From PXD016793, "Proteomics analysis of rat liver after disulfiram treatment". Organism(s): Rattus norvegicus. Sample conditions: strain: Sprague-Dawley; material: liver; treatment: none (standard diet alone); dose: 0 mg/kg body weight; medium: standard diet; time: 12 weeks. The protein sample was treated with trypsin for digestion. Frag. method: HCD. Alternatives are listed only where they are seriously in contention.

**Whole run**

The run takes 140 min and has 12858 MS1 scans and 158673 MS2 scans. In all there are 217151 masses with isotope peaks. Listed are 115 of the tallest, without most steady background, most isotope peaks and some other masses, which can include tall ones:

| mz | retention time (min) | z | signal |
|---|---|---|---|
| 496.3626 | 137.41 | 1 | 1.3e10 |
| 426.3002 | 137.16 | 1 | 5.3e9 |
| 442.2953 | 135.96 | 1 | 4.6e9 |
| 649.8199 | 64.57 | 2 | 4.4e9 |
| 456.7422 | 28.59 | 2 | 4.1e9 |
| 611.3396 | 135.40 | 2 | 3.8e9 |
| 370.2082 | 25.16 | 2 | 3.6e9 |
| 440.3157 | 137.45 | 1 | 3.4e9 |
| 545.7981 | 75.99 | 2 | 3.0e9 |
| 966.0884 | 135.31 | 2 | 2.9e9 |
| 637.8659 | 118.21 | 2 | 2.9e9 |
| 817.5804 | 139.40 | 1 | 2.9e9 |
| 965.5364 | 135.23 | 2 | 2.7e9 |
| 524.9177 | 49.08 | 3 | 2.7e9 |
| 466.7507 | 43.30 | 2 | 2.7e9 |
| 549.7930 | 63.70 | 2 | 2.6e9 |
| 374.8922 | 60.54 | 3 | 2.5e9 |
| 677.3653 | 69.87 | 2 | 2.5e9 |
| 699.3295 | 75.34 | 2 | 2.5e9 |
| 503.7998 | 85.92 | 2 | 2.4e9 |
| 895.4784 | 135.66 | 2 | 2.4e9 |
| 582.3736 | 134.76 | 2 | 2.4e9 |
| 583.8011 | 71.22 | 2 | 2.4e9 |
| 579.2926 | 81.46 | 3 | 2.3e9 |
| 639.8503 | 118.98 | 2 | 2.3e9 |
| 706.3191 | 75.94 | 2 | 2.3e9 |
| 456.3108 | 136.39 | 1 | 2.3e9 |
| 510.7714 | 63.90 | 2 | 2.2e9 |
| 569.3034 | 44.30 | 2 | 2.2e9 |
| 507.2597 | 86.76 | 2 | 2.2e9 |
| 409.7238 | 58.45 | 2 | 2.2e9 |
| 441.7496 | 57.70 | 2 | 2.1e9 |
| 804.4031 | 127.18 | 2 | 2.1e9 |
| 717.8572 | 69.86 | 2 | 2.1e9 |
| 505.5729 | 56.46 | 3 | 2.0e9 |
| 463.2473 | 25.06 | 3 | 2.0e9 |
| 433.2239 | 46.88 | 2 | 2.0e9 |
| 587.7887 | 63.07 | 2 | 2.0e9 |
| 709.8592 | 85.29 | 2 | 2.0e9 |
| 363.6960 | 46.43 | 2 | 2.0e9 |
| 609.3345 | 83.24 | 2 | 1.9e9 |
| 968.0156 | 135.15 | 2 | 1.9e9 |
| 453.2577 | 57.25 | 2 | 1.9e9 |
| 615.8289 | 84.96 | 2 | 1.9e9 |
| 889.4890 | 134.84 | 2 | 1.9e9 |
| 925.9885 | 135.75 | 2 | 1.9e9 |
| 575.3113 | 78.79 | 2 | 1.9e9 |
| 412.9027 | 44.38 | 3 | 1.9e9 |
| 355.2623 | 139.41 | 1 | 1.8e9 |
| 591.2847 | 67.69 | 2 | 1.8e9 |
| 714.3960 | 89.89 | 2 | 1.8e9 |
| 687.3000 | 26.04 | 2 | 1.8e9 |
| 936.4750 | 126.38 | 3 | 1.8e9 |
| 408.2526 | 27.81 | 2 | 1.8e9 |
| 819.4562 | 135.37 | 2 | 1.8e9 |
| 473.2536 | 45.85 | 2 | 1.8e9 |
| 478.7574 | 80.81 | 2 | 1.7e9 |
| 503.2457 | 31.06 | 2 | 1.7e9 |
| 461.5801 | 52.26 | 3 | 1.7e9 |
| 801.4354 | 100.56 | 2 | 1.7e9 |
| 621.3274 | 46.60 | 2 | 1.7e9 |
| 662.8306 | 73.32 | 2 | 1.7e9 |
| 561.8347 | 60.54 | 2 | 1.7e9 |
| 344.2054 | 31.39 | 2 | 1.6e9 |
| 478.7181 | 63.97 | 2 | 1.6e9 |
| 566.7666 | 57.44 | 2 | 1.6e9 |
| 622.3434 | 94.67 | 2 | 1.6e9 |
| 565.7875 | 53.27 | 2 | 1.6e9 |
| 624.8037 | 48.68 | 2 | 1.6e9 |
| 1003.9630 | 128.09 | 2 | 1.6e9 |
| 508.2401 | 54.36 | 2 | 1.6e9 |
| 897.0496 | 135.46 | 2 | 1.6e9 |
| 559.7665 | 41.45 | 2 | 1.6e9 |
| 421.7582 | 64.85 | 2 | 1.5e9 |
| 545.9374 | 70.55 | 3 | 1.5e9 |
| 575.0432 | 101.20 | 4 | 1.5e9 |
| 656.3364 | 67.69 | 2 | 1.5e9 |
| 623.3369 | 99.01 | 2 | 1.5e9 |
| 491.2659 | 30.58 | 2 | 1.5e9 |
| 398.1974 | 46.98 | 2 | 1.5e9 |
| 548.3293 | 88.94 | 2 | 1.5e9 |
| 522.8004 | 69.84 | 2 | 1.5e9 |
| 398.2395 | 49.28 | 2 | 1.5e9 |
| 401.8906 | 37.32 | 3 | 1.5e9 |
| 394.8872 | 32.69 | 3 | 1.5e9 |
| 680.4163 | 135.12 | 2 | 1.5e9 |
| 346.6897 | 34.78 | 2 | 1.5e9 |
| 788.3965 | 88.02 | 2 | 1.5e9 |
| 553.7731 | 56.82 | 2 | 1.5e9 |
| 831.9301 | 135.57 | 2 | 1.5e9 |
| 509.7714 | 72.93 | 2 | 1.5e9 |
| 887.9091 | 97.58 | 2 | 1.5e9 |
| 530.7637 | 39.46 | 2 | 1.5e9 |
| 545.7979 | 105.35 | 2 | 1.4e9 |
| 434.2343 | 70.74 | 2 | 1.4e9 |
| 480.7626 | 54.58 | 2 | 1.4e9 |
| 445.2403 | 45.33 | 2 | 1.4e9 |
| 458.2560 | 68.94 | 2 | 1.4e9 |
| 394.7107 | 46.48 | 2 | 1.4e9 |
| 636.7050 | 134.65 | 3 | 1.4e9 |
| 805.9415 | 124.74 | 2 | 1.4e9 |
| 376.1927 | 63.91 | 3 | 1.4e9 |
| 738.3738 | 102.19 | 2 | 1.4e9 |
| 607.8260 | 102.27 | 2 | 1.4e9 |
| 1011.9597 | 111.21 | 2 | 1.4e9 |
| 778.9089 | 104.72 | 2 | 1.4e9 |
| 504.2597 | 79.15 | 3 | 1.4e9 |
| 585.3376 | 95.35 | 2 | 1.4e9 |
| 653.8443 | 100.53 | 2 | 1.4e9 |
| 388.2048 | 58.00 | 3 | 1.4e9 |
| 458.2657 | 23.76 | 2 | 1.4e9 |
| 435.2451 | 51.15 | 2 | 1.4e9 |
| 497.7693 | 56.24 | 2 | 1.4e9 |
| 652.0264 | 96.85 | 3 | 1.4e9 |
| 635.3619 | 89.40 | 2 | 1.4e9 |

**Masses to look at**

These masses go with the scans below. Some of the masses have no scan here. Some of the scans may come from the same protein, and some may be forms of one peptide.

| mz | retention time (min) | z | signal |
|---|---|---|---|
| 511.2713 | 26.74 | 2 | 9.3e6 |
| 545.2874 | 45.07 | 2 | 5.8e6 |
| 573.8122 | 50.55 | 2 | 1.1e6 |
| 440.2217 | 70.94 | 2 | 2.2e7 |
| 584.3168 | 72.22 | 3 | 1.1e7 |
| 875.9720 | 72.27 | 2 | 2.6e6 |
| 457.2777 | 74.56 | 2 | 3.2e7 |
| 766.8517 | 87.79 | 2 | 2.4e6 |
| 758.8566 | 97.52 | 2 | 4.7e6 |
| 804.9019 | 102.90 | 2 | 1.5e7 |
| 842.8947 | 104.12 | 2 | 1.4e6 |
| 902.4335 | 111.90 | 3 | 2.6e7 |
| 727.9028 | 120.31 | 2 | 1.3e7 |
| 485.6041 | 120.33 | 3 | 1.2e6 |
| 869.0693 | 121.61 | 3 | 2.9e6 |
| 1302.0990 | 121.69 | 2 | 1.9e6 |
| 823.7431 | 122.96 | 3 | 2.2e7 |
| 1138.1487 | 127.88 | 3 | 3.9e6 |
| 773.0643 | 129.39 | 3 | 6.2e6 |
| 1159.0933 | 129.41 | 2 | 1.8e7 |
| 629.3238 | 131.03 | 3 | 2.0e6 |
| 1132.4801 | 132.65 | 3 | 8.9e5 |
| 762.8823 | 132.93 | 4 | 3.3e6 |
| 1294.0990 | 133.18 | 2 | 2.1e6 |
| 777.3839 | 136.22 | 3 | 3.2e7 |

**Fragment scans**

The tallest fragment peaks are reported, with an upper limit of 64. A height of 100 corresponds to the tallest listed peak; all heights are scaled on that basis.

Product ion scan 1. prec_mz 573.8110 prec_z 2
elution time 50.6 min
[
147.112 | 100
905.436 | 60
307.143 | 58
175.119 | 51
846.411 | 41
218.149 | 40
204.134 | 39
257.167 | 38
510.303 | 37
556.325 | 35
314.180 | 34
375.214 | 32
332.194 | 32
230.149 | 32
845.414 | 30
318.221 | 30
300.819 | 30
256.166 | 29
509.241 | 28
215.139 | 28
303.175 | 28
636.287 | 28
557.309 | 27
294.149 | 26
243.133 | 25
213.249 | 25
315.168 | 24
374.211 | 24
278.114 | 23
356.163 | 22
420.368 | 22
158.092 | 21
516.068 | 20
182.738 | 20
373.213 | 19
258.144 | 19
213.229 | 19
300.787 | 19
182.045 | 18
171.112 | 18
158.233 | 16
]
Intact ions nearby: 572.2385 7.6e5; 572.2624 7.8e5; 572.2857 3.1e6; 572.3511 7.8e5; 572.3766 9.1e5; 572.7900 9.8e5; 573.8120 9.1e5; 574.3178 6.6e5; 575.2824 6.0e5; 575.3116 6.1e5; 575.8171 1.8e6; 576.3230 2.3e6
Marked peaks: none made
Peptide matches: unidentified

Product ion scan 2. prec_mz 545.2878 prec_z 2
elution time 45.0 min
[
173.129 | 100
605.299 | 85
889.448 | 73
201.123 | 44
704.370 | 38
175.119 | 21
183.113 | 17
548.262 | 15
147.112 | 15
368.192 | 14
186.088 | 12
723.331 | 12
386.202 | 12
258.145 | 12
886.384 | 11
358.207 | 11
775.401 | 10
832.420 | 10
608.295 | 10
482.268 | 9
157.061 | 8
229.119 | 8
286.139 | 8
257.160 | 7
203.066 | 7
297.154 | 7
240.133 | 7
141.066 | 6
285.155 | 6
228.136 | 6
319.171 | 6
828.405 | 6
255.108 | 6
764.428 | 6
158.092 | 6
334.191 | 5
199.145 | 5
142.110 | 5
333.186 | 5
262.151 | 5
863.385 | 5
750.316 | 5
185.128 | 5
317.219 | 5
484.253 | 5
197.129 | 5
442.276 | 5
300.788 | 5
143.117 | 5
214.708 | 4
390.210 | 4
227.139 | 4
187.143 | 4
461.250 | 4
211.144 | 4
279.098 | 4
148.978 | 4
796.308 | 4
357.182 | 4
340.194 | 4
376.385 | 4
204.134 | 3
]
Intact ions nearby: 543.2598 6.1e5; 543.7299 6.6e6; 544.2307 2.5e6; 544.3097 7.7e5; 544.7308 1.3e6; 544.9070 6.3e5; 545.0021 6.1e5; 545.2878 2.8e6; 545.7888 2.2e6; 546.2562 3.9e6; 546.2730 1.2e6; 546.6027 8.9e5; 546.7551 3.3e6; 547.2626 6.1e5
Marked peaks: 175.119 is y1; 319.171 is y3; 390.210 is y4; 461.250 is y5; 605.299 is y7; 704.370 is y8; 775.401 is y9; 832.420 is y10; 889.448 is y11; 201.123 is b2; 258.145 is b3; 386.202 is b5; 158.092 is y1-NH3; 183.113 is b2-H2O; 240.133 is b3-H2O; 297.154 is b4-H2O; 368.192 is b5-H2O; 173.129 is a2; 358.207 is a5; 186.088 is internal-GGA; 228.136 is internal-LGG; 285.155 is internal-GGAV
Peptide matches:
1. SLGGAVGSAASGR: near certain, 99%
Source protein: E3 ubiquitin-protein ligase ZNRF2 (Znrf2, M0RBD9)

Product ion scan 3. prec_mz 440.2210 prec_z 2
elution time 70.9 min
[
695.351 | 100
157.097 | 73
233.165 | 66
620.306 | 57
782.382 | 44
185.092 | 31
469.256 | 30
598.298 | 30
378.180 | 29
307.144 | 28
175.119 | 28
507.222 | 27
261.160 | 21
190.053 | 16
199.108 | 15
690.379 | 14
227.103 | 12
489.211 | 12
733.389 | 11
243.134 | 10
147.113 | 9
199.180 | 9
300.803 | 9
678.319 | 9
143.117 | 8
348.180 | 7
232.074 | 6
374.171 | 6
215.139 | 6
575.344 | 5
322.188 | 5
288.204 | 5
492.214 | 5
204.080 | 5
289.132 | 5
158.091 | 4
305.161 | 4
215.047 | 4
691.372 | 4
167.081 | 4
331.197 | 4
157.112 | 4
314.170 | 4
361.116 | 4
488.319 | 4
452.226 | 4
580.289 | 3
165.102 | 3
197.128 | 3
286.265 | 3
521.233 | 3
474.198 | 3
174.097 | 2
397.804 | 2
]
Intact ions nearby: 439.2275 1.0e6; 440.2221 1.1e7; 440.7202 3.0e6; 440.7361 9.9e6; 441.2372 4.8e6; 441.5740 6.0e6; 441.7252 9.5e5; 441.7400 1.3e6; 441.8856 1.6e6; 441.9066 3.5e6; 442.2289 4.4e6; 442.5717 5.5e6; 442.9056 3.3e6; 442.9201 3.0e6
Marked peaks: 175.119 is y1; 322.188 is y2; 469.256 is y3; 598.298 is y4; 695.351 is y5; 348.180 is y5^2+; 782.382 is y6; 185.092 is b2; 158.091 is y1-NH3; 305.161 is y2-NH3; 452.226 is y3-NH3; 580.289 is y4-H2O; 678.319 is y5-NH3; 167.081 is b2-H2O; 157.097 is a2; 199.108 is internal-PE-CO; 227.103 is internal-PE; 374.171 is internal-PEF
Peptide matches:
1. PSPEFFR: near certain, 99%
Source protein: Phospholysine phosphohistidine inorganic pyrophosphate phosphatase (Lhpp, Q5I0D5)

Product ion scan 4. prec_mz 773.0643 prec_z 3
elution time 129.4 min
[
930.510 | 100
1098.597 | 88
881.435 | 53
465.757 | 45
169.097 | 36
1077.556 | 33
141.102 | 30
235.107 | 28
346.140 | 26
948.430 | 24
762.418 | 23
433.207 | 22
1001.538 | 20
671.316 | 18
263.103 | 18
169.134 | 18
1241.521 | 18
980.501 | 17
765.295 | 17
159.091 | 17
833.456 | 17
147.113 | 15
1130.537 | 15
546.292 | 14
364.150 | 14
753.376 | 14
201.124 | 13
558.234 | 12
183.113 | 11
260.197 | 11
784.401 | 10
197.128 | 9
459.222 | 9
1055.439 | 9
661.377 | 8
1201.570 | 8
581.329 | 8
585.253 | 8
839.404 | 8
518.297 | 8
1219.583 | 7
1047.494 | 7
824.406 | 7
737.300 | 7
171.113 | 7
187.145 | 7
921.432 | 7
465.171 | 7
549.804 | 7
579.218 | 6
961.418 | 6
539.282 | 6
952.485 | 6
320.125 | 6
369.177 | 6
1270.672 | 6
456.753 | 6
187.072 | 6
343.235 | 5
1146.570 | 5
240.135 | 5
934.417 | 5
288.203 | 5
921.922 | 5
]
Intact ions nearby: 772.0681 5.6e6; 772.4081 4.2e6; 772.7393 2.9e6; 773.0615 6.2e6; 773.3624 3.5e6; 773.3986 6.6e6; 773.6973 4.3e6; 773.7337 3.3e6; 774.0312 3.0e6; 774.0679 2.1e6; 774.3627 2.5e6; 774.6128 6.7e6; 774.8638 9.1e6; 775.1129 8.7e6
Marked peaks: 147.113 is y1; 260.197 is y2; 187.145 is y3^2+; 661.377 is y5; 762.418 is y6; 833.456 is y7; 930.510 is y8; 465.757 is y8^2+; 1001.538 is y9; 1098.597 is y10; 549.804 is y10^2+; 1270.672 is y12; 171.113 is b2; 433.207 is b4; 546.292 is b5; 948.430 is b9; 1047.494 is b10; 1219.583 is b12; 456.753 is y8-H2O^2+; 1130.537 is b11-H2O; 1201.570 is b12-H2O; 518.297 is a5; 141.102 is internal-AP-CO; 169.097 is internal-AP; 183.113 is internal-IS-H2O; 187.072 is internal-EG; 201.124 is internal-IS; 235.107 is internal-FD-CO; 240.135 is internal-APA; 263.103 is internal-FD; 320.125 is internal-GFD; 558.234 is internal-PATC[+57.0215]Q; 671.316 is internal-PATC[+57.0215]QI
Peptide matches:
1. LGFDISEGEVTAPAPATC[+57.0215]QILK: near certain, 99%
Source protein: Phospholysine phosphohistidine inorganic pyrophosphate phosphatase (Lhpp, Q5I0D5)

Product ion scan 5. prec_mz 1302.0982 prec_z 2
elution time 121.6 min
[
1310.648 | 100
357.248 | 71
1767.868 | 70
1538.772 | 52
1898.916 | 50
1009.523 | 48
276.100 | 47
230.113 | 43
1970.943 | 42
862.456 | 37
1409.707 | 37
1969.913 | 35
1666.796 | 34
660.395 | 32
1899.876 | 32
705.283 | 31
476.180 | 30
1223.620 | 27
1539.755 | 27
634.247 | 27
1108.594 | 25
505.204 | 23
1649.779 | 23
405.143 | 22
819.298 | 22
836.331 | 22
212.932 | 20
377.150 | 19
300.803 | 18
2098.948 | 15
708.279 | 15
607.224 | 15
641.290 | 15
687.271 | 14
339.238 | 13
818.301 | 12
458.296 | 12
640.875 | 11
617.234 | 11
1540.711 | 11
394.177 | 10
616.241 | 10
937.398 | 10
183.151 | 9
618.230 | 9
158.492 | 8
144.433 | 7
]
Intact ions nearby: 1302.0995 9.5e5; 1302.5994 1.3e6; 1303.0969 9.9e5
Marked peaks: 357.248 is y3; 458.296 is y4; 660.395 is y6; 862.456 is y8; 1009.523 is y9; 1108.594 is y10; 1223.620 is y11; 1310.648 is y12; 1409.707 is y13; 1538.772 is y14; 1666.796 is y15; 1767.868 is y16; 1898.916 is y17; 1969.913 is y18; 2098.948 is y19; 230.113 is b2; 377.150 is b3; 505.204 is b4; 634.247 is b5; 705.283 is b6; 836.331 is b7; 339.238 is y3-H2O; 1649.779 is y15-NH3; 616.241 is b5-H2O; 617.234 is b5-NH3; 641.290 is b6-CH4SO; 687.271 is b6-H2O; 818.301 is b7-H2O; 819.298 is b7-NH3; 276.100 is internal-QM[+15.9949]; 405.143 is internal-M[+15.9949]QE; 476.180 is internal-M[+15.9949]QEA
Peptide matches:
1. TQM[+15.9949]QEAMTQEVSDVFSDTTTPIK: near certain, 99%
Source protein: Vinculin (Vcl, P85972)

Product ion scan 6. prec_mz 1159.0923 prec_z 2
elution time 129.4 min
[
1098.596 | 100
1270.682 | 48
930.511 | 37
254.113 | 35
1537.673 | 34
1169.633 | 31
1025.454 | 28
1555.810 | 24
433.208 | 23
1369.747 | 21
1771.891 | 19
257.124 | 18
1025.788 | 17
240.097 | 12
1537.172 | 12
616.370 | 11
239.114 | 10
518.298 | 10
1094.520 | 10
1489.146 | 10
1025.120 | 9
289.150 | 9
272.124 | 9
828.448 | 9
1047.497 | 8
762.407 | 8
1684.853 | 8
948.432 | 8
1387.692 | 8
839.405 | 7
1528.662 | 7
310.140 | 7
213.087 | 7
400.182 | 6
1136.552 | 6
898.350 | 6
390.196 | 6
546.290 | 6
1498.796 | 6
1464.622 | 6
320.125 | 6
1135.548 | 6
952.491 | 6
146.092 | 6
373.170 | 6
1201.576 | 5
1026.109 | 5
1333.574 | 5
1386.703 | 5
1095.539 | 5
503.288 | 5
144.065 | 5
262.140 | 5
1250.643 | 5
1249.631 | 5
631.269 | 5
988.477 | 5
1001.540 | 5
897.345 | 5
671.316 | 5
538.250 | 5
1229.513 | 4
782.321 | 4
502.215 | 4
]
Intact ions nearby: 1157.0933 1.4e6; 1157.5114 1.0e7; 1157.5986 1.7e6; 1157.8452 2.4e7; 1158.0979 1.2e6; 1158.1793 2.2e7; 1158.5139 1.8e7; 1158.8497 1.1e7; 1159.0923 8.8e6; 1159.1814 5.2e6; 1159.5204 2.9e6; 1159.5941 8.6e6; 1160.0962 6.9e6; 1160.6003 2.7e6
The same neutral mass as scan 4, in a different charge state and at about the same time. Shared peaks include scan 4's b4, b5, b9, b10, y8, y9, y10 and y12.
Marked peaks: 930.511 is y8; 1001.540 is y9; 1098.596 is y10; 1169.633 is y11; 1270.682 is y12; 1369.747 is y13; 1498.796 is y14; 1555.810 is y15; 1684.853 is y16; 1771.891 is y17; 433.208 is b4; 546.290 is b5; 948.432 is b9; 1047.497 is b10; 1201.576 is b12-H2O; 518.298 is a5; 320.125 is internal-GFD; 671.316 is internal-PATC[+57.0215]QI
Peptide matches:
1. LGFDISEGEVTAPAPATC[+57.0215]QILK: near certain, 99%
Source protein: Phospholysine phosphohistidine inorganic pyrophosphate phosphatase (Lhpp, Q5I0D5)

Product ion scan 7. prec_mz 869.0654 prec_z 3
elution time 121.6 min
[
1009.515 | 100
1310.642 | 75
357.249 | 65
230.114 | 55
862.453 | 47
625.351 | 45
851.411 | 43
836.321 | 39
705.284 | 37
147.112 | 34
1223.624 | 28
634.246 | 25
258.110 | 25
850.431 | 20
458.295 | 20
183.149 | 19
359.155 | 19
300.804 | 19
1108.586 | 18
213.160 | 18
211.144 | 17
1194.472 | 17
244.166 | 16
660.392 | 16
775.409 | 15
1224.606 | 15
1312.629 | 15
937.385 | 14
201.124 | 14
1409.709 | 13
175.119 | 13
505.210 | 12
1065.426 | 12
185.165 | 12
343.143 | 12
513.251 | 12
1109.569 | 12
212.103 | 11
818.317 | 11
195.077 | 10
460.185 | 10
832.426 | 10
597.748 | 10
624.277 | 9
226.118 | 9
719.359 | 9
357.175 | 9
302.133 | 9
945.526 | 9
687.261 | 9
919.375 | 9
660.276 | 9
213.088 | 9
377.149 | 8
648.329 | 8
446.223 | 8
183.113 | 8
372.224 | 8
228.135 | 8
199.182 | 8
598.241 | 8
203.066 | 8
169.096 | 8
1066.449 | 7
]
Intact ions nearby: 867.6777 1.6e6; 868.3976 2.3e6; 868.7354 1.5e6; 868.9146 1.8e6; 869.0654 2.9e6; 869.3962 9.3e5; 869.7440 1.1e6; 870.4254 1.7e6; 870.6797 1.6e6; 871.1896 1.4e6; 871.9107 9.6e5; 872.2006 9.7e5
Marked peaks: 147.112 is y1; 357.249 is y3; 458.295 is y4; 660.392 is y6; 775.409 is y7; 862.453 is y8; 1009.515 is y9; 1108.586 is y10; 1223.624 is y11; 1310.642 is y12; 1409.709 is y13; 230.114 is b2; 377.149 is b3; 505.210 is b4; 634.246 is b5; 705.284 is b6; 836.321 is b7; 937.385 is b8; 1065.426 is b9; 1194.472 is b10; 212.103 is b2-H2O; 213.088 is b2-NH3; 818.317 is b7-H2O; 919.375 is b8-H2O; 183.149 is internal-PI-CO; 203.066 is internal-SD; 211.144 is internal-PI; 258.110 is internal-QE; 302.133 is internal-VSD; 357.175 is internal-QEV; 359.155 is internal-TQE; 460.185 is internal-QEAM
Peptide matches:
1. TQM[+15.9949]QEAMTQEVSDVFSDTTTPIK with an M+2 precursor: near certain, 99%
Source protein: Vinculin (Vcl, P85972)

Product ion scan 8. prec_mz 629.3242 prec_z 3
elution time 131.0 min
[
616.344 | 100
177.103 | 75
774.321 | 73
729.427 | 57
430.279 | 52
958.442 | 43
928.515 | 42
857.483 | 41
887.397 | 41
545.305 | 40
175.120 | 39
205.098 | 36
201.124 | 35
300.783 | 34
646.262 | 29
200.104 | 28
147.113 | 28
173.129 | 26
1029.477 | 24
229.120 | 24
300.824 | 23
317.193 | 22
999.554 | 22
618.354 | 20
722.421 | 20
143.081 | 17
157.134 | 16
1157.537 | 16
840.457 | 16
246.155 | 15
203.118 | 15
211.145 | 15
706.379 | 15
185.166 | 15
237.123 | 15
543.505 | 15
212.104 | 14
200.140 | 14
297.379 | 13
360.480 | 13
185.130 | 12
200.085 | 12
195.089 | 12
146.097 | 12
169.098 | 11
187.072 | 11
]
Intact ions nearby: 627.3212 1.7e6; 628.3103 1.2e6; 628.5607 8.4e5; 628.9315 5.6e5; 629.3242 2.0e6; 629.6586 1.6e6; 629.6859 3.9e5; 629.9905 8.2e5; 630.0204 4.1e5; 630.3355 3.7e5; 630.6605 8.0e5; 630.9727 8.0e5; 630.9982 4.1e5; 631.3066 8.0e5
Marked peaks: 175.120 is y1; 246.155 is y2; 317.193 is y3; 430.279 is y4; 545.305 is y5; 616.344 is y6; 729.427 is y7; 857.483 is y8; 928.515 is y9; 999.554 is y10; 646.262 is b5; 774.321 is b6; 887.397 is b7; 958.442 is b8; 1029.477 is b9; 1157.537 is b10; 840.457 is y8-NH3; 143.081 is internal-AA; 157.134 is internal-LA-CO; 185.130 is internal-LA; 187.072 is internal-AD; 200.104 is internal-AQ; 201.124 is internal-DL-CO; 229.120 is internal-DL
Peptide matches:
1. C[+57.0215]DRVDQLAAQLADLAAR: near certain, 99%
Source protein: Vinculin (Vcl, P85972)

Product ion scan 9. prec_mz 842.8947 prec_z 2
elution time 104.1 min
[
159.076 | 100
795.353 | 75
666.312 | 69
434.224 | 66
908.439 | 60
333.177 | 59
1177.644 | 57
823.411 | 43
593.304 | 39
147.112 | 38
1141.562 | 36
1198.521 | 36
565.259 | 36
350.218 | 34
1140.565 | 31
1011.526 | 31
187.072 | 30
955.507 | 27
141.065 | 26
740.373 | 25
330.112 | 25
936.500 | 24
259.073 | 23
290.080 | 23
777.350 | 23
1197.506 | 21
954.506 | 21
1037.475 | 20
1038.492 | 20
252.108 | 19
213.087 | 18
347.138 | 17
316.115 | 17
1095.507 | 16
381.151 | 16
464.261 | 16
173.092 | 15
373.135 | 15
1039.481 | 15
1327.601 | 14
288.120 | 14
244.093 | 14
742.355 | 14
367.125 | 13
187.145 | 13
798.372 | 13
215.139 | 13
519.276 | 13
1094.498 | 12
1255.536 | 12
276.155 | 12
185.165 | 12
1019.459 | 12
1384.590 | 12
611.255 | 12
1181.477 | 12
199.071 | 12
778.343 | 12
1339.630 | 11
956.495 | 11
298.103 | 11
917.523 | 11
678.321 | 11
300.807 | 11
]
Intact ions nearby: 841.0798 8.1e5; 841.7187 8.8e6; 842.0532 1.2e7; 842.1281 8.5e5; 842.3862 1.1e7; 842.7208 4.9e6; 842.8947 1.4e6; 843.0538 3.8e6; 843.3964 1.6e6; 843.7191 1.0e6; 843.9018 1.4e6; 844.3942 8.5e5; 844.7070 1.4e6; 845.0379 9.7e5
Marked peaks: 147.112 is y1; 519.276 is y5; 917.523 is y9; 1177.644 is y11; 213.087 is b2-CH4SO; 259.073 is b2-H2O; 330.112 is b3-H2O
Peptide matches:
1. EM[+15.9949]AC[+57.0215]PYSVLVSGDIK: very likely, 90%
Source protein: Family with sequence similarity 98, member B (Fam98b, D4AE02)

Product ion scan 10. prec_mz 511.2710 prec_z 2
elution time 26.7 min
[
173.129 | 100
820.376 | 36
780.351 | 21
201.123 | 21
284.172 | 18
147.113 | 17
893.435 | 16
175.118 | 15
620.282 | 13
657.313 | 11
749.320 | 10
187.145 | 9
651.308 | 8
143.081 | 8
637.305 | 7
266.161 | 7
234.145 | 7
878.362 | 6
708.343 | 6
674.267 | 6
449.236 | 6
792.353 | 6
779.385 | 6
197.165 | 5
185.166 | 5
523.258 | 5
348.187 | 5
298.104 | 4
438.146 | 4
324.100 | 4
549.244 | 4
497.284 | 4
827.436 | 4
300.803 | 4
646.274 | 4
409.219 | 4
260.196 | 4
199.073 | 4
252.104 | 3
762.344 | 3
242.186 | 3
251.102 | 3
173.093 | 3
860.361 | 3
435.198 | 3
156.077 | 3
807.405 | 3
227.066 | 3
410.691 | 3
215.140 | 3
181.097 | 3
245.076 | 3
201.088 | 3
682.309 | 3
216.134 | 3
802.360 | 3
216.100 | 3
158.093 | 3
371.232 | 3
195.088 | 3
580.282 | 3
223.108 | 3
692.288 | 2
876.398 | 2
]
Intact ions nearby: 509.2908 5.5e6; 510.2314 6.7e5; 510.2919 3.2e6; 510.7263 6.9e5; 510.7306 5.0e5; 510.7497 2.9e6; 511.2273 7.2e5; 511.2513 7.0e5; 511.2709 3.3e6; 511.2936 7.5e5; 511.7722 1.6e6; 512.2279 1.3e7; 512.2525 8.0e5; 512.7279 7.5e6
Marked peaks: 147.113 is y1; 234.145 is y2; 348.187 is y3; 449.236 is y4; 580.282 is y5; 651.308 is y6; 780.351 is y7; 893.435 is y8; 242.186 is b2; 371.232 is b3; 216.134 is y2-H2O; 762.344 is y7-H2O; 876.398 is y8-NH3
Peptide matches:
1. KLEAMTNSK: near certain, 99%
Source protein: Vinculin (Vcl, P85972)
Probable co-eluting peptide: EDAANNYAR/2 at m/z 512.23, with 175.118 is y1; 245.076 is b2; 409.219 is y3; 523.258 is y4; 637.305 is y5; 708.343 is y6

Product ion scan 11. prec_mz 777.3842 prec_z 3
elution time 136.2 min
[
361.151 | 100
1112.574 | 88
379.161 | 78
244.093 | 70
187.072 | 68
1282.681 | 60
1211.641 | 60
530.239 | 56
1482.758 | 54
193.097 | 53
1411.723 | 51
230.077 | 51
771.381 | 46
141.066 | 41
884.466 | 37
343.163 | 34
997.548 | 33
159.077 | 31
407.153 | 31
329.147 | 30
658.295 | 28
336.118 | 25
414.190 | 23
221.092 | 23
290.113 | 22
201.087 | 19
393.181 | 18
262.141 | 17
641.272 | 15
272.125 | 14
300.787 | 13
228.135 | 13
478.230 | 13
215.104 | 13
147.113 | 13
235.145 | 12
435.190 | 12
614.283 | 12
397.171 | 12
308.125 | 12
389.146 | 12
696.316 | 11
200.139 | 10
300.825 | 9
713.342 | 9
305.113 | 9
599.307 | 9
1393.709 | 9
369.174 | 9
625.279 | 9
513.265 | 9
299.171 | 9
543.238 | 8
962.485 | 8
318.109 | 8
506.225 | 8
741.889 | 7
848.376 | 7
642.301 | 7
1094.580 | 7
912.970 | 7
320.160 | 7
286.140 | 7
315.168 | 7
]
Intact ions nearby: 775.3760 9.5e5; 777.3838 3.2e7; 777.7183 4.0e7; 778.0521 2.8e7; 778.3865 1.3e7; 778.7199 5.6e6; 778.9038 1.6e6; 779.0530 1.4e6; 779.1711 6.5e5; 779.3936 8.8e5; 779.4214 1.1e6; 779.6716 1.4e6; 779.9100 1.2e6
Marked peaks: 147.113 is y1; 262.141 is y2; 393.181 is y3; 530.239 is y4; 658.295 is y5; 771.381 is y6; 884.466 is y7; 997.548 is y8; 1112.574 is y9; 1211.641 is y10; 1282.681 is y11; 1411.723 is y12; 1482.758 is y13; 741.889 is y13^2+; 912.970 is y16^2+; 962.485 is y17^2+; 187.072 is b2; 244.093 is b3; 407.153 is b4; 506.225 is b5; 848.376 is b8; 641.272 is y5-NH3; 1393.709 is y12-H2O; 389.146 is b4-H2O; 159.077 is a2; 379.161 is a4; 478.230 is a5; 193.097 is internal-GY-CO; 200.139 is internal-NL-CO; 201.087 is internal-AE; 215.104 is internal-VD; 221.092 is internal-GY; 228.135 is internal-NL; 230.077 is internal-DN; 272.125 is internal-AEA; 286.140 is internal-AVD; 299.171 is internal-NLA; 320.160 is internal-GYV; 329.147 is internal-VDN; 336.118 is internal-DGY; 343.163 is internal-DNL; 435.190 is internal-DGYV
Peptide matches:
1. ADGYVDNLAEAVDLLLQHMDK: near certain, 99%
Source protein: Phospholysine phosphohistidine inorganic pyrophosphate phosphatase (Lhpp, Q5I0D5)

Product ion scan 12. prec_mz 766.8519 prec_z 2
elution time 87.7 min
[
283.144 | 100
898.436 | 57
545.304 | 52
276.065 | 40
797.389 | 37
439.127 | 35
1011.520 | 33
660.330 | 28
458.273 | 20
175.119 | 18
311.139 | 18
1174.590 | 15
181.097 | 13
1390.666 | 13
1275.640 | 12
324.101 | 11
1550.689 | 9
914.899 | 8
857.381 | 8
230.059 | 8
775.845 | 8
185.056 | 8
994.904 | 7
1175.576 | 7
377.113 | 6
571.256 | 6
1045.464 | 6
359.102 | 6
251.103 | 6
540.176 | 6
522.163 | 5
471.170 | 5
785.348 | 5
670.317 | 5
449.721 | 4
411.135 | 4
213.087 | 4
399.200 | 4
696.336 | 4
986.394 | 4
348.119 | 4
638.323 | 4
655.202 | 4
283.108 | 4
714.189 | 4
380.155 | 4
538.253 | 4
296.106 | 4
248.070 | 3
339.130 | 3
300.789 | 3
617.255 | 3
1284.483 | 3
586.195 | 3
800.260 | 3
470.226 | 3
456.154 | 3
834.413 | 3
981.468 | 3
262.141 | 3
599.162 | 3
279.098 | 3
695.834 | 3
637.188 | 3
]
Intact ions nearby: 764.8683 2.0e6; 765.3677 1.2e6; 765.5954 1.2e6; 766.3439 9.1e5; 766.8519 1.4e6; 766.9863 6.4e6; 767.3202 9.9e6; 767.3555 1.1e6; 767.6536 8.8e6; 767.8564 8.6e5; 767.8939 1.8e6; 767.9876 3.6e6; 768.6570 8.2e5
Marked peaks: 571.256 is y5; 670.317 is y6; 785.348 is y7; 898.436 is y8; 449.721 is y8^2+; 1045.464 is y9; 981.468 is y9-CH4SO; 213.087 is b2-H2O; 470.226 is b5-H2O; 617.255 is b6-H2O
Peptide matches:
1. ETSGLM[+15.9949]LDVGGYM[+15.9949]K: very likely, 90%
Source protein: Phospholysine phosphohistidine inorganic pyrophosphate phosphatase (Lhpp, Q5I0D5)
Probable co-eluting peptide: FYC[+57.0215]DYC[+57.0215]DTYLTHDSPSVR/3 at m/z 766.99, with 175.119 is y1; 311.139 is b2; 458.273 is y4; 471.170 is b3; 545.304 is y5; 586.195 is b4; 660.330 is y6; 797.389 is y7; 1011.520 is y9; 1174.590 is y10; 1275.640 is y11; 1390.666 is y12; 1550.689 is y13

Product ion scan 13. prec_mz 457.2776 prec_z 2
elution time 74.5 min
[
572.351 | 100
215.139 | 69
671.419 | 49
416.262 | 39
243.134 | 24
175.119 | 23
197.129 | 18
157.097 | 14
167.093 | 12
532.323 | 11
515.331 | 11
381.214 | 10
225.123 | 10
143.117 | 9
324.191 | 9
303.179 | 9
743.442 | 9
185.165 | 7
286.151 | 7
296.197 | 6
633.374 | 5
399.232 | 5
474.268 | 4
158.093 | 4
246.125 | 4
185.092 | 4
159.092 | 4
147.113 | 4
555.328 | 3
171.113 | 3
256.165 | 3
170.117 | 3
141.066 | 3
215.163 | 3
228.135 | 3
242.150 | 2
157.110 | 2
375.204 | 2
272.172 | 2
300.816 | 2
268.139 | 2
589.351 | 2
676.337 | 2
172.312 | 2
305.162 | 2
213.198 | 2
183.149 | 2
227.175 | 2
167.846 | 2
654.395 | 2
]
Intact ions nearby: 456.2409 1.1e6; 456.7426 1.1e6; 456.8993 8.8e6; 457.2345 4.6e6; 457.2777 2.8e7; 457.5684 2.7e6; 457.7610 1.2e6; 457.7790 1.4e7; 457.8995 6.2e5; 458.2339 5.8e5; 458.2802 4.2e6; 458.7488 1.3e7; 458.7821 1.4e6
Marked peaks: 175.119 is y1; 303.179 is y2; 416.262 is y3; 515.331 is y4; 572.351 is y5; 671.419 is y6; 243.134 is b2; 157.110 is y1-H2O; 158.093 is y1-NH3; 286.151 is y2-NH3; 399.232 is y3-NH3; 555.328 is y5-NH3; 654.395 is y6-NH3; 225.123 is b2-H2O; 324.191 is b3-H2O; 381.214 is b4-H2O; 215.139 is a2; 157.097 is internal-VG; 242.150 is internal-LQ; 256.165 is internal-VGV
Peptide matches:
1. ELVGVLQR: near certain, 99%
Source protein: Phospholysine phosphohistidine inorganic pyrophosphate phosphatase (Lhpp, Q5I0D5)

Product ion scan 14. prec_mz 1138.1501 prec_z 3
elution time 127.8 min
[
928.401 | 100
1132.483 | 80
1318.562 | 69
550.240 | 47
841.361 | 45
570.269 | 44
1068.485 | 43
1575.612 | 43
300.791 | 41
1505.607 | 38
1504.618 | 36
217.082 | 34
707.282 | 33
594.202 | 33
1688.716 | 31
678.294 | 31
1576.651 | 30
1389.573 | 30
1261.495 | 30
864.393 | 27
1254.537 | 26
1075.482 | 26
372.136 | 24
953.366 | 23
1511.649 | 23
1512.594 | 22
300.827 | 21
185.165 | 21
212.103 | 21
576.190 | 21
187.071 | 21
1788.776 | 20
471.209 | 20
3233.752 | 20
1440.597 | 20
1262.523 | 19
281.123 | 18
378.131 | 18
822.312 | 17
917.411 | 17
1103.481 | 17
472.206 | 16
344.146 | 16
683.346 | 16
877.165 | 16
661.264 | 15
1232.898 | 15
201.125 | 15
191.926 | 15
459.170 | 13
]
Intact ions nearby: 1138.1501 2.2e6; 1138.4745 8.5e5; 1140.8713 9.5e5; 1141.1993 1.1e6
Marked peaks: 550.240 is y4; 678.294 is y5; 841.361 is y6; 928.401 is y7; 1075.482 is y8; 1132.483 is y9; 1318.562 is y11; 1389.573 is y12; 1504.618 is y13; 1688.716 is y15; 217.082 is b2; 594.202 is b5; 707.282 is b6; 822.312 is b7; 953.366 is b8; 661.264 is y5-NH3; 864.393 is y7-CH4SO; 1068.485 is y9-CH4SO; 1511.649 is y14-CH4SO; 576.190 is b5-H2O; 187.071 is internal-AD; 212.103 is internal-NP; 344.146 is internal-DDI; 372.136 is internal-PNC[+57.0215]; 378.131 is internal-FDD; 459.170 is internal-DDID; 570.269 is internal-PNC[+57.0215]VV
Peptide matches:
1. SEFDDIDMSNPNC[+57.0215]VVIADAGEGFSYQNM[+15.9949]NR with an M+1 precursor: very likely, 95%
Source protein: Phospholysine phosphohistidine inorganic pyrophosphate phosphatase (Lhpp, Q5I0D5)

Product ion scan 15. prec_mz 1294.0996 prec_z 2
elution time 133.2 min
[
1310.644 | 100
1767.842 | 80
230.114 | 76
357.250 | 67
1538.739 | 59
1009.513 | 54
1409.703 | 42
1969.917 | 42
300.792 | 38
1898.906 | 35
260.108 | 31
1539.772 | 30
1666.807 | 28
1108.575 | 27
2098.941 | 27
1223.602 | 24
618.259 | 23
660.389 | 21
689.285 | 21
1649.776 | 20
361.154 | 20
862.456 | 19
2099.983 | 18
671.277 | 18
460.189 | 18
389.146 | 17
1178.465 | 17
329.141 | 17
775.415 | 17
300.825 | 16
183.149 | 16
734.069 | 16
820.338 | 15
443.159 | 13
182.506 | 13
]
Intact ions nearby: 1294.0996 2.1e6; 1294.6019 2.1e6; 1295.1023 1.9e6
Compared with scan 5, the neutral mass is about 16.00 Da lighter. The peaks in common include that scan's y12, y13, y14, y15, y16, y17, y18 and y19. Moved by the same mass: that scan's b3 to 361.154, b5 to 618.259, b6 to 689.285, b7 to 820.338.
Marked peaks: 357.250 is y3; 660.389 is y6; 775.415 is y7; 862.456 is y8; 1009.513 is y9; 1108.575 is y10; 1223.602 is y11; 1310.644 is y12; 1409.703 is y13; 1538.739 is y14; 1666.807 is y15; 1767.842 is y16; 1898.906 is y17; 1969.917 is y18; 2098.941 is y19; 230.114 is b2; 361.154 is b3; 618.259 is b5; 689.285 is b6; 820.338 is b7; 1178.465 is b10; 1649.776 is y15-NH3; 671.277 is b6-H2O; 329.141 is internal-QEA; 389.146 is internal-MQE
Peptide matches:
1. TQMQEAMTQEVSDVFSDTTTPIK: near certain, 99%
Source protein: Vinculin (Vcl, P85972)

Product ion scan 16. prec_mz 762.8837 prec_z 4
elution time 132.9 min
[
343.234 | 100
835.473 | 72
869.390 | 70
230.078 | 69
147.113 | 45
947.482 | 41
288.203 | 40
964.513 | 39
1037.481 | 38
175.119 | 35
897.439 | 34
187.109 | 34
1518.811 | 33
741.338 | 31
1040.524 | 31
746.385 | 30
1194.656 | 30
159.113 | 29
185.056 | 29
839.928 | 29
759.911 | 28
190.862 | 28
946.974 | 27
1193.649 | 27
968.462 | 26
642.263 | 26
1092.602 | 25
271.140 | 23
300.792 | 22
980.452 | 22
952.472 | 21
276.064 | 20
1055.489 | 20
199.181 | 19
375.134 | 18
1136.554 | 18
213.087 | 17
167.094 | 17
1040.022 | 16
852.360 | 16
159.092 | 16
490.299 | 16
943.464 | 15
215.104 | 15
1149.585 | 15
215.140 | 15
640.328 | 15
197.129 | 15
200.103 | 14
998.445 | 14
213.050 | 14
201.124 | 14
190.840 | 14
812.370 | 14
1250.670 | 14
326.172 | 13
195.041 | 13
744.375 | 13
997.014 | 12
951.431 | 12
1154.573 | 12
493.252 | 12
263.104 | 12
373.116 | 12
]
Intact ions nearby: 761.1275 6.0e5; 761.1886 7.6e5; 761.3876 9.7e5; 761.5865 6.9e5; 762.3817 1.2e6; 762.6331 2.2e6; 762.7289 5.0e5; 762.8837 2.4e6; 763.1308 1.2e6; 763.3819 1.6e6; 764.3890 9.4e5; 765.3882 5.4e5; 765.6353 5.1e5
Marked peaks: none made
Peptide matches: unknown

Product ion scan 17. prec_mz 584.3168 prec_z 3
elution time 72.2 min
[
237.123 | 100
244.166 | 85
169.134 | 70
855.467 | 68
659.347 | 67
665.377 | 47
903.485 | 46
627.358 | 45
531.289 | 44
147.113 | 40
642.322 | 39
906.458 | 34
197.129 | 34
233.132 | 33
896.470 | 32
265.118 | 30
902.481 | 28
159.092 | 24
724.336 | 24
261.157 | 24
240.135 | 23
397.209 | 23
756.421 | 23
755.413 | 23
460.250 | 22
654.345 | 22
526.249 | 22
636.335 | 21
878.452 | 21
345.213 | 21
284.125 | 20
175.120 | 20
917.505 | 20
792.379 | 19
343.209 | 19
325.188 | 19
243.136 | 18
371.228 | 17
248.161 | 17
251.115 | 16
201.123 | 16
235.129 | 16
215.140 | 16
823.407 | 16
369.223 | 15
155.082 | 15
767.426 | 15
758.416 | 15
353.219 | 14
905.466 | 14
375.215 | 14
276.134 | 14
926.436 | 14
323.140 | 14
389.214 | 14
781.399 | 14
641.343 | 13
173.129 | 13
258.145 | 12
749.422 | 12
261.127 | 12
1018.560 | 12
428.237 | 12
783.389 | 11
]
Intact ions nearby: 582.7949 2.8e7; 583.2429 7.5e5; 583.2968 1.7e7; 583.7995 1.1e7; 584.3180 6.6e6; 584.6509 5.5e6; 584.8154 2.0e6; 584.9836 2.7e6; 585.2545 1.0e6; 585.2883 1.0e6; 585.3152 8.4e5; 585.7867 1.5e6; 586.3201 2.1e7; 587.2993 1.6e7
Marked peaks: 147.113 is y1; 261.157 is y2; 389.214 is y3; 460.250 is y4; 531.289 is y5; 659.347 is y6; 758.416 is y7; 855.467 is y8; 428.237 is y8^2+; 258.145 is b2; 371.228 is b3; 654.345 is b6; 767.426 is b7; 896.470 is b8; 240.135 is b2-H2O; 353.219 is b3-H2O; 636.335 is b6-H2O; 749.422 is b7-H2O; 375.215 is b7-H2O^2+; 878.452 is b8-H2O; 284.125 is internal-PGE; 325.188 is internal-PVQ; 397.209 is internal-LPGE; 526.249 is internal-PGELE
Peptide matches:
1. EKLPGELEPVQAAQNK: near certain, 99%
Source protein: Eukaryotic translation initiation factor 3 subunit G (Eif3g, Q5RK09)
Probable co-eluting peptide: TYFQGNLPAR/2 at m/z 583.80, with 175.120 is y1; 265.118 is b2; 343.209 is y3; 627.358 is y6; 755.413 is y7; 902.481 is y8

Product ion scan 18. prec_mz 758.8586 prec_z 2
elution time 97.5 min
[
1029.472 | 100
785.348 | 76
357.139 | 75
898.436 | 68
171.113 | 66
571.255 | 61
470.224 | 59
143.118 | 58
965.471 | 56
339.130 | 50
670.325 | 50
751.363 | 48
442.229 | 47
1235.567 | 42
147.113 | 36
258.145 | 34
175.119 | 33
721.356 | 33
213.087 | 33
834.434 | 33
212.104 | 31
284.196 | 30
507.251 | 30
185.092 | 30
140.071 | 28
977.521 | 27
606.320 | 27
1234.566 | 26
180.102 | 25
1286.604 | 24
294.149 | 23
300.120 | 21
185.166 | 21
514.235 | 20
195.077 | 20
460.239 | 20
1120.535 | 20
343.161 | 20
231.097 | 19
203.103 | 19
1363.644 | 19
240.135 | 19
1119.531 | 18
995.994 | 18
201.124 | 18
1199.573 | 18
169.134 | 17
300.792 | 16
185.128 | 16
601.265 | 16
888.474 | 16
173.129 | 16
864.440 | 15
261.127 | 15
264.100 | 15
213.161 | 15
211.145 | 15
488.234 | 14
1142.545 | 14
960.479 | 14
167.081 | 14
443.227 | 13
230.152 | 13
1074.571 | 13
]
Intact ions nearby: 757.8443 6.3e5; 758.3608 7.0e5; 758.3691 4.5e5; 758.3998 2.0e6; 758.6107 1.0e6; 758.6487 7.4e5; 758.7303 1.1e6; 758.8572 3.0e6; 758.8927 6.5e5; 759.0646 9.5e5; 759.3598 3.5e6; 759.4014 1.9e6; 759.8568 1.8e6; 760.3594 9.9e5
Against scan 12, the neutral mass is about 15.99 Da lighter. The peaks in common include that scan's y5, y6, y7 and y8. Moved by the same mass: that scan's y9 to 1029.472.
Marked peaks: 147.113 is y1; 294.149 is y2; 514.235 is y4; 571.255 is y5; 670.325 is y6; 785.348 is y7; 898.436 is y8; 1029.472 is y9; 1142.545 is y10; 1199.573 is y11; 1286.604 is y12; 231.097 is b2; 488.234 is b5; 230.152 is y2-CH4SO; 606.320 is y6-CH4SO; 834.434 is y8-CH4SO; 965.471 is y9-CH4SO; 213.087 is b2-H2O; 300.120 is b3-H2O; 357.139 is b4-H2O; 470.224 is b5-H2O; 601.265 is b6-H2O; 203.103 is a2; 460.239 is a5; 240.135 is internal-SGL-H2O; 258.145 is internal-SGL
Peptide matches:
1. ETSGLMLDVGGYM[+15.9949]K: near certain, 99%
Source protein: Phospholysine phosphohistidine inorganic pyrophosphate phosphatase (Lhpp, Q5I0D5)

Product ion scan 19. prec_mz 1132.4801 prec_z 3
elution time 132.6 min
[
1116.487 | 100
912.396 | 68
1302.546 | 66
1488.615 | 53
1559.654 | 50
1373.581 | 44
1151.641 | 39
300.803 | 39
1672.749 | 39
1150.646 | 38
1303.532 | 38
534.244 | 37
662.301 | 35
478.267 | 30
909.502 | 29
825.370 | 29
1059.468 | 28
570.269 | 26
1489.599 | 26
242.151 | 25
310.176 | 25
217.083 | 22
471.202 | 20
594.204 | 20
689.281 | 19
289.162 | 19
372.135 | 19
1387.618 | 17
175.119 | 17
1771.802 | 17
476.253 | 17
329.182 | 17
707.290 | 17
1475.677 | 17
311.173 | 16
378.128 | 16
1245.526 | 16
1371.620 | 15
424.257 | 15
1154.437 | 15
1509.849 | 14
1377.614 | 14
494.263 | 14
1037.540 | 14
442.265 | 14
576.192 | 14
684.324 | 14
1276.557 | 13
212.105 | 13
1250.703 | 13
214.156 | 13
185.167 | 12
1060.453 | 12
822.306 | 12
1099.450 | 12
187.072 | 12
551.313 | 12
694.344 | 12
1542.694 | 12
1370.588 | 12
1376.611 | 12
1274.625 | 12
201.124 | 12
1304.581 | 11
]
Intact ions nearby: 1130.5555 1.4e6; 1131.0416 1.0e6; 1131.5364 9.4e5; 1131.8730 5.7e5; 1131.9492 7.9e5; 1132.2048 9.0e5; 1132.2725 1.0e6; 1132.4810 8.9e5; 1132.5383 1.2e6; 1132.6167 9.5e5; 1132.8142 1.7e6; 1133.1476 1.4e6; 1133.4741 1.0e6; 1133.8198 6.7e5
Marked peaks: 175.119 is y1; 289.162 is y2; 534.244 is y4; 662.301 is y5; 825.370 is y6; 912.396 is y7; 1059.468 is y8; 1116.487 is y9; 1245.526 is y10; 1302.546 is y11; 1373.581 is y12; 1488.615 is y13; 1559.654 is y14; 1672.749 is y15; 1771.802 is y16; 1060.453 is y28^3+; 217.083 is b2; 594.204 is b5; 707.290 is b6; 822.306 is b7; 1154.437 is b10; 1099.450 is y9-NH3; 576.192 is b5-H2O; 689.281 is b6-H2O; 187.072 is internal-AD; 212.105 is internal-NP; 372.135 is internal-PNC[+57.0215]; 378.128 is internal-FDD; 471.202 is internal-PNC[+57.0215]V; 570.269 is internal-PNC[+57.0215]VV
Peptide matches:
1. SEFDDIDMSNPNC[+57.0215]VVIADAGEGFSYQNMNR: near certain, 99%
Source protein: Phospholysine phosphohistidine inorganic pyrophosphate phosphatase (Lhpp, Q5I0D5)

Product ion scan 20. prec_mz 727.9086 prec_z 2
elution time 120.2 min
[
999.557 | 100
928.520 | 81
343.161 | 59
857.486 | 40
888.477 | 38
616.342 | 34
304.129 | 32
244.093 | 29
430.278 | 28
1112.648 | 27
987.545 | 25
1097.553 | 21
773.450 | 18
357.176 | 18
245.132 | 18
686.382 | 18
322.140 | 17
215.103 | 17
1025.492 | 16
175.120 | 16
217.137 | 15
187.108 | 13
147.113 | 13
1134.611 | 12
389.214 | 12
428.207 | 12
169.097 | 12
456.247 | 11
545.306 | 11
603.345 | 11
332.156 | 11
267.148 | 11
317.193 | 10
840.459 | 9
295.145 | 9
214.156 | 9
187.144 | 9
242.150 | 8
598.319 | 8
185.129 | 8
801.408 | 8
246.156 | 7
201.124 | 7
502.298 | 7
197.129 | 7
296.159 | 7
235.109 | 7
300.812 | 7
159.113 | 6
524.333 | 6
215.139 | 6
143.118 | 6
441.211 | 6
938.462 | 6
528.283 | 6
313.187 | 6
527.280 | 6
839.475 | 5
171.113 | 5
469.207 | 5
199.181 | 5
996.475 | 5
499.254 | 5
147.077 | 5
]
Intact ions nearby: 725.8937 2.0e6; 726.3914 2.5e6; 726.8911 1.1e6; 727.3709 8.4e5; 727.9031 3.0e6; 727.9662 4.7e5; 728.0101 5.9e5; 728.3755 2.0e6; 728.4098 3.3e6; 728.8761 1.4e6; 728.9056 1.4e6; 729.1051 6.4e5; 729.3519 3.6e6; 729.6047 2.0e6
Relative to scan 8, the neutral mass is about 431.15 Da lighter. Shared peaks include that scan's y2, y3, y4, y5, y6, y8, y9 and y10. Shifted by that mass: that scan's b7 to 456.247 (b4 here), b9 to 598.319 (b6 here).
Marked peaks: 175.120 is y1; 246.156 is y2; 317.193 is y3; 430.278 is y4; 545.306 is y5; 616.342 is y6; 857.486 is y8; 928.520 is y9; 999.557 is y10; 1112.648 is y11; 215.103 is b2; 343.161 is b3; 456.247 is b4; 527.280 is b5; 598.319 is b6; 839.475 is b8; 528.283 is y5-NH3; 840.459 is y8-NH3; 187.108 is a2; 185.129 is internal-LA; 214.156 is internal-QL-CO; 242.150 is internal-QL; 244.093 is internal-DQ; 313.187 is internal-QLA; 357.176 is internal-DQL
Peptide matches:
1. VDQLAAQLADLAAR: very likely, 90%
Source protein: Vinculin (Vcl, P85972)

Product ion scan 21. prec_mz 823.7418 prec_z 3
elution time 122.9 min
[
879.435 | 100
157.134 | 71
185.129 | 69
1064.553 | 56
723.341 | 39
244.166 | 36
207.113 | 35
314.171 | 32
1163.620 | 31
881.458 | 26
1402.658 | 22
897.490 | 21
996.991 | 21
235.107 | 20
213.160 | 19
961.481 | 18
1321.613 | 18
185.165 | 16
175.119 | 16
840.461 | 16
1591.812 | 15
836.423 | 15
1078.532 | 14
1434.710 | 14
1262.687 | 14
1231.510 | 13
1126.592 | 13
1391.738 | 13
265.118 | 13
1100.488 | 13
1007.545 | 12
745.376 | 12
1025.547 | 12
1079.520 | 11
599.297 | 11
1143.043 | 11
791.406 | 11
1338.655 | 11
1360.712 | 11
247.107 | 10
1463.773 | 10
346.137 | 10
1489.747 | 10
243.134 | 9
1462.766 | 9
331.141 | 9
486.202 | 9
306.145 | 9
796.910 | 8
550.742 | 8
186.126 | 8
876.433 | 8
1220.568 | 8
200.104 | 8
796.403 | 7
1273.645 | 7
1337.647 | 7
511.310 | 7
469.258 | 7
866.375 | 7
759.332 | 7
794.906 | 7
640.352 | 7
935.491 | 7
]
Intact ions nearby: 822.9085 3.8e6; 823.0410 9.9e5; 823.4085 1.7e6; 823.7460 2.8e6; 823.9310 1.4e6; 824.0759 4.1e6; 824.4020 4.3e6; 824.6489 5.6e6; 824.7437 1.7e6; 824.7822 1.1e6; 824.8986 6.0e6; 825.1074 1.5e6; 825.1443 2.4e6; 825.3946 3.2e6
Compared with scan 3, the neutral mass is about 1589.78 Da heavier. The peaks in common include scan 3's y1 and y3. Shifted by that mass, divided by the ion's charge: that scan's y5^2+ to 1143.043 (y20^2+ here).
Marked peaks: 175.119 is y1; 469.258 is y3; 879.435 is y7; 1007.545 is y8; 1064.553 is y9; 1163.620 is y10; 1262.687 is y11; 1391.738 is y12; 1462.766 is y13; 1591.812 is y14; 796.403 is y14^2+; 881.458 is y16^2+; 961.481 is y17^2+; 996.991 is y18^2+; 1078.532 is y19^2+; 1143.043 is y20^2+; 185.129 is b2; 314.171 is b3; 157.134 is a2; 243.134 is internal-LE; 331.141 is internal-C[+57.0215]GI; 796.910 is y14^2+ iso1; 1463.773 is y13 iso1
Peptide matches:
1. ALEYAC[+57.0215]GIEAEVVGKPSPEFFR: near certain, 99%
Source protein: Phospholysine phosphohistidine inorganic pyrophosphate phosphatase (Lhpp, Q5I0D5)
Probable co-eluting peptide: AYAANSHQEQMLAQYVESFTQGSIEAHKR/4 at m/z 824.39, with 235.107 is b2; 306.145 is b3; 511.310 is y4; 640.352 is y5; 897.490 is y8; 1025.547 is y9; 1126.592 is y10; 1231.510 is b11; 1489.747 is y13

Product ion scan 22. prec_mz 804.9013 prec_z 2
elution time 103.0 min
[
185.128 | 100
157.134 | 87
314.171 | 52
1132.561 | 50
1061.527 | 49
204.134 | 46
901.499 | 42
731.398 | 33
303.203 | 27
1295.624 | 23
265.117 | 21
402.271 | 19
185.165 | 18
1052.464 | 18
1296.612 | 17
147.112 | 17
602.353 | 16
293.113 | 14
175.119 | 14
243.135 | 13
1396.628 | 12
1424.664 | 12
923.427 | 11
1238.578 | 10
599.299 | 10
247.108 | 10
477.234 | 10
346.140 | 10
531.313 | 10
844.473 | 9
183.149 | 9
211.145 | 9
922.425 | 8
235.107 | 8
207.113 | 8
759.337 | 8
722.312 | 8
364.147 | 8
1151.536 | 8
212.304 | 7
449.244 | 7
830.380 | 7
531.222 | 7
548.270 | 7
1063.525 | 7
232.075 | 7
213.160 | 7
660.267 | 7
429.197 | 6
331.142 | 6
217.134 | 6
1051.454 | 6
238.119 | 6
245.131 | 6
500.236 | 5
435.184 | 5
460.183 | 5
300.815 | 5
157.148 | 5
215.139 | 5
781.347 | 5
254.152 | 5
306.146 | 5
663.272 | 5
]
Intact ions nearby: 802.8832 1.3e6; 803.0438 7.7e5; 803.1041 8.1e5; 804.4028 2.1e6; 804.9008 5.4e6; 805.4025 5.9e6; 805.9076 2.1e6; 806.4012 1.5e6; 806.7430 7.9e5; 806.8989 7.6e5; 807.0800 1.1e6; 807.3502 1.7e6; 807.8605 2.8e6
Relative to scan 21, the neutral mass is about 860.42 Da lighter. Shared peaks include scan 21's b2 and b3. Shifted by that mass: that scan's y9 to 204.134 (y2 here), y10 to 303.203 (y3 here), y11 to 402.271 (y4 here), y12 to 531.313 (y5 here), y13 to 602.353 (y6 here).
Marked peaks: 147.112 is y1; 204.134 is y2; 303.203 is y3; 402.271 is y4; 531.313 is y5; 602.353 is y6; 731.398 is y7; 844.473 is y8; 901.499 is y9; 1061.527 is y10; 1132.561 is y11; 1295.624 is y12; 1424.664 is y13; 185.128 is b2; 314.171 is b3; 477.234 is b4; 548.270 is b5; 157.134 is a2; 207.113 is internal-YA-CO; 215.139 is internal-LE-CO; 232.075 is internal-AC[+57.0215]; 235.107 is internal-YA; 243.135 is internal-LE; 265.117 is internal-EY-CO; 293.113 is internal-EY; 331.142 is internal-C[+57.0215]GI; 429.197 is internal-EAEV; 460.183 is internal-C[+57.0215]GIE
Peptide matches:
1. ALEYAC[+57.0215]GIEAEVVGK: near certain, 99%
Source protein: Phospholysine phosphohistidine inorganic pyrophosphate phosphatase (Lhpp, Q5I0D5)

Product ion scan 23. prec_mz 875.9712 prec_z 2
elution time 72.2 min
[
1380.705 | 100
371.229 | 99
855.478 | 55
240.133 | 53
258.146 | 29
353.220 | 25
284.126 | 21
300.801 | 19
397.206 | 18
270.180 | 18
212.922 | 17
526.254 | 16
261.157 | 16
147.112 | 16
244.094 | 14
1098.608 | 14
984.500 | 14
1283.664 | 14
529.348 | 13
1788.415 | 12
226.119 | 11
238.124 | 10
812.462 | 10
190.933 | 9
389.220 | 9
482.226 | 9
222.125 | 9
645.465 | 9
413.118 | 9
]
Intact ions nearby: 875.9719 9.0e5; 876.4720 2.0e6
Same neutral mass as scan 17, at another charge and at about the same time. The peaks in common include scan 17's b2, b3, y1, y2, y3 and y8.
Marked peaks: 147.112 is y1; 261.157 is y2; 389.220 is y3; 855.478 is y8; 984.500 is y9; 1283.664 is y12; 1380.705 is y13; 258.146 is b2; 371.229 is b3; 240.133 is b2-H2O; 353.220 is b3-H2O; 284.126 is internal-PGE; 397.206 is internal-LPGE; 526.254 is internal-PGELE
Peptide matches:
1. EKLPGELEPVQAAQNK: near certain, 99%
Source protein: Eukaryotic translation initiation factor 3 subunit G (Eif3g, Q5RK09)

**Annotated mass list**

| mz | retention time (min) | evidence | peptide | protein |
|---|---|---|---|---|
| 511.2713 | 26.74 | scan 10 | KLEAMTNSK | Vcl |
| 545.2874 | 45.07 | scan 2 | SLGGAVGSAASGR | Znrf2 |
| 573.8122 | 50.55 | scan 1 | no label | - |
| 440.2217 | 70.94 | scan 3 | PSPEFFR | Lhpp |
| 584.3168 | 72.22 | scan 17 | EKLPGELEPVQAAQNK | Eif3g |
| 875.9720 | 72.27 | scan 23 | EKLPGELEPVQAAQNK | Eif3g |
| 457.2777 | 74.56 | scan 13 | ELVGVLQR | Lhpp |
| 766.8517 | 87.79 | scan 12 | ETSGLM[+15.9949]LDVGGYM[+15.9949]K | Lhpp |
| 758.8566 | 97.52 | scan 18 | ETSGLMLDVGGYM[+15.9949]K | Lhpp |
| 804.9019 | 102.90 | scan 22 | ALEYAC[+57.0215]GIEAEVVGK | Lhpp |
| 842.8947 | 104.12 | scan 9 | EM[+15.9949]AC[+57.0215]PYSVLVSGDIK | Fam98b |
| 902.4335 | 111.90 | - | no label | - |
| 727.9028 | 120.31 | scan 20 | VDQLAAQLADLAAR | Vcl |
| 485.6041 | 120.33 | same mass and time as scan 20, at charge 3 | VDQLAAQLADLAAR | Vcl |
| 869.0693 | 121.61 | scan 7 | TQM[+15.9949]QEAMTQEVSDVFSDTTTPIK with an M+2 precursor | Vcl |
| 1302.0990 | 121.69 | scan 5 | TQM[+15.9949]QEAMTQEVSDVFSDTTTPIK | Vcl |
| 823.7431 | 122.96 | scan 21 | ALEYAC[+57.0215]GIEAEVVGKPSPEFFR | Lhpp |
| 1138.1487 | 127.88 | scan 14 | SEFDDIDMSNPNC[+57.0215]VVIADAGEGFSYQNM[+15.9949]NR with an M+1 precursor | Lhpp |
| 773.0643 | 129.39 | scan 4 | LGFDISEGEVTAPAPATC[+57.0215]QILK | Lhpp |
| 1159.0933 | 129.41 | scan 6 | LGFDISEGEVTAPAPATC[+57.0215]QILK | Lhpp |
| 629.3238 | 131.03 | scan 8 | C[+57.0215]DRVDQLAAQLADLAAR | Vcl |
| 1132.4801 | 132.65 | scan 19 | SEFDDIDMSNPNC[+57.0215]VVIADAGEGFSYQNMNR | Lhpp |
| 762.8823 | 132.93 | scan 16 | no label | - |
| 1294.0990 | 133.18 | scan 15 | TQMQEAMTQEVSDVFSDTTTPIK | Vcl |
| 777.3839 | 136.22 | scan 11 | ADGYVDNLAEAVDLLLQHMDK | Lhpp |

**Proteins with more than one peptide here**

- Scans 3, 4, 6, 11, 12, 13, 14, 18, 19, 21 and 22: 8 peptides of Phospholysine phosphohistidine inorganic pyrophosphate phosphatase (Lhpp, Q5I0D5). These scans cover residues 63-92, 108-137, 161-196 and 250-270 of its 270 residues.
- Scans 5, 7, 8, 10, 15 and 20: 4 peptides of Vinculin (Vcl, P85972). These scans cover residues 373-381, 545-561 and 585-607 of its 1066 residues.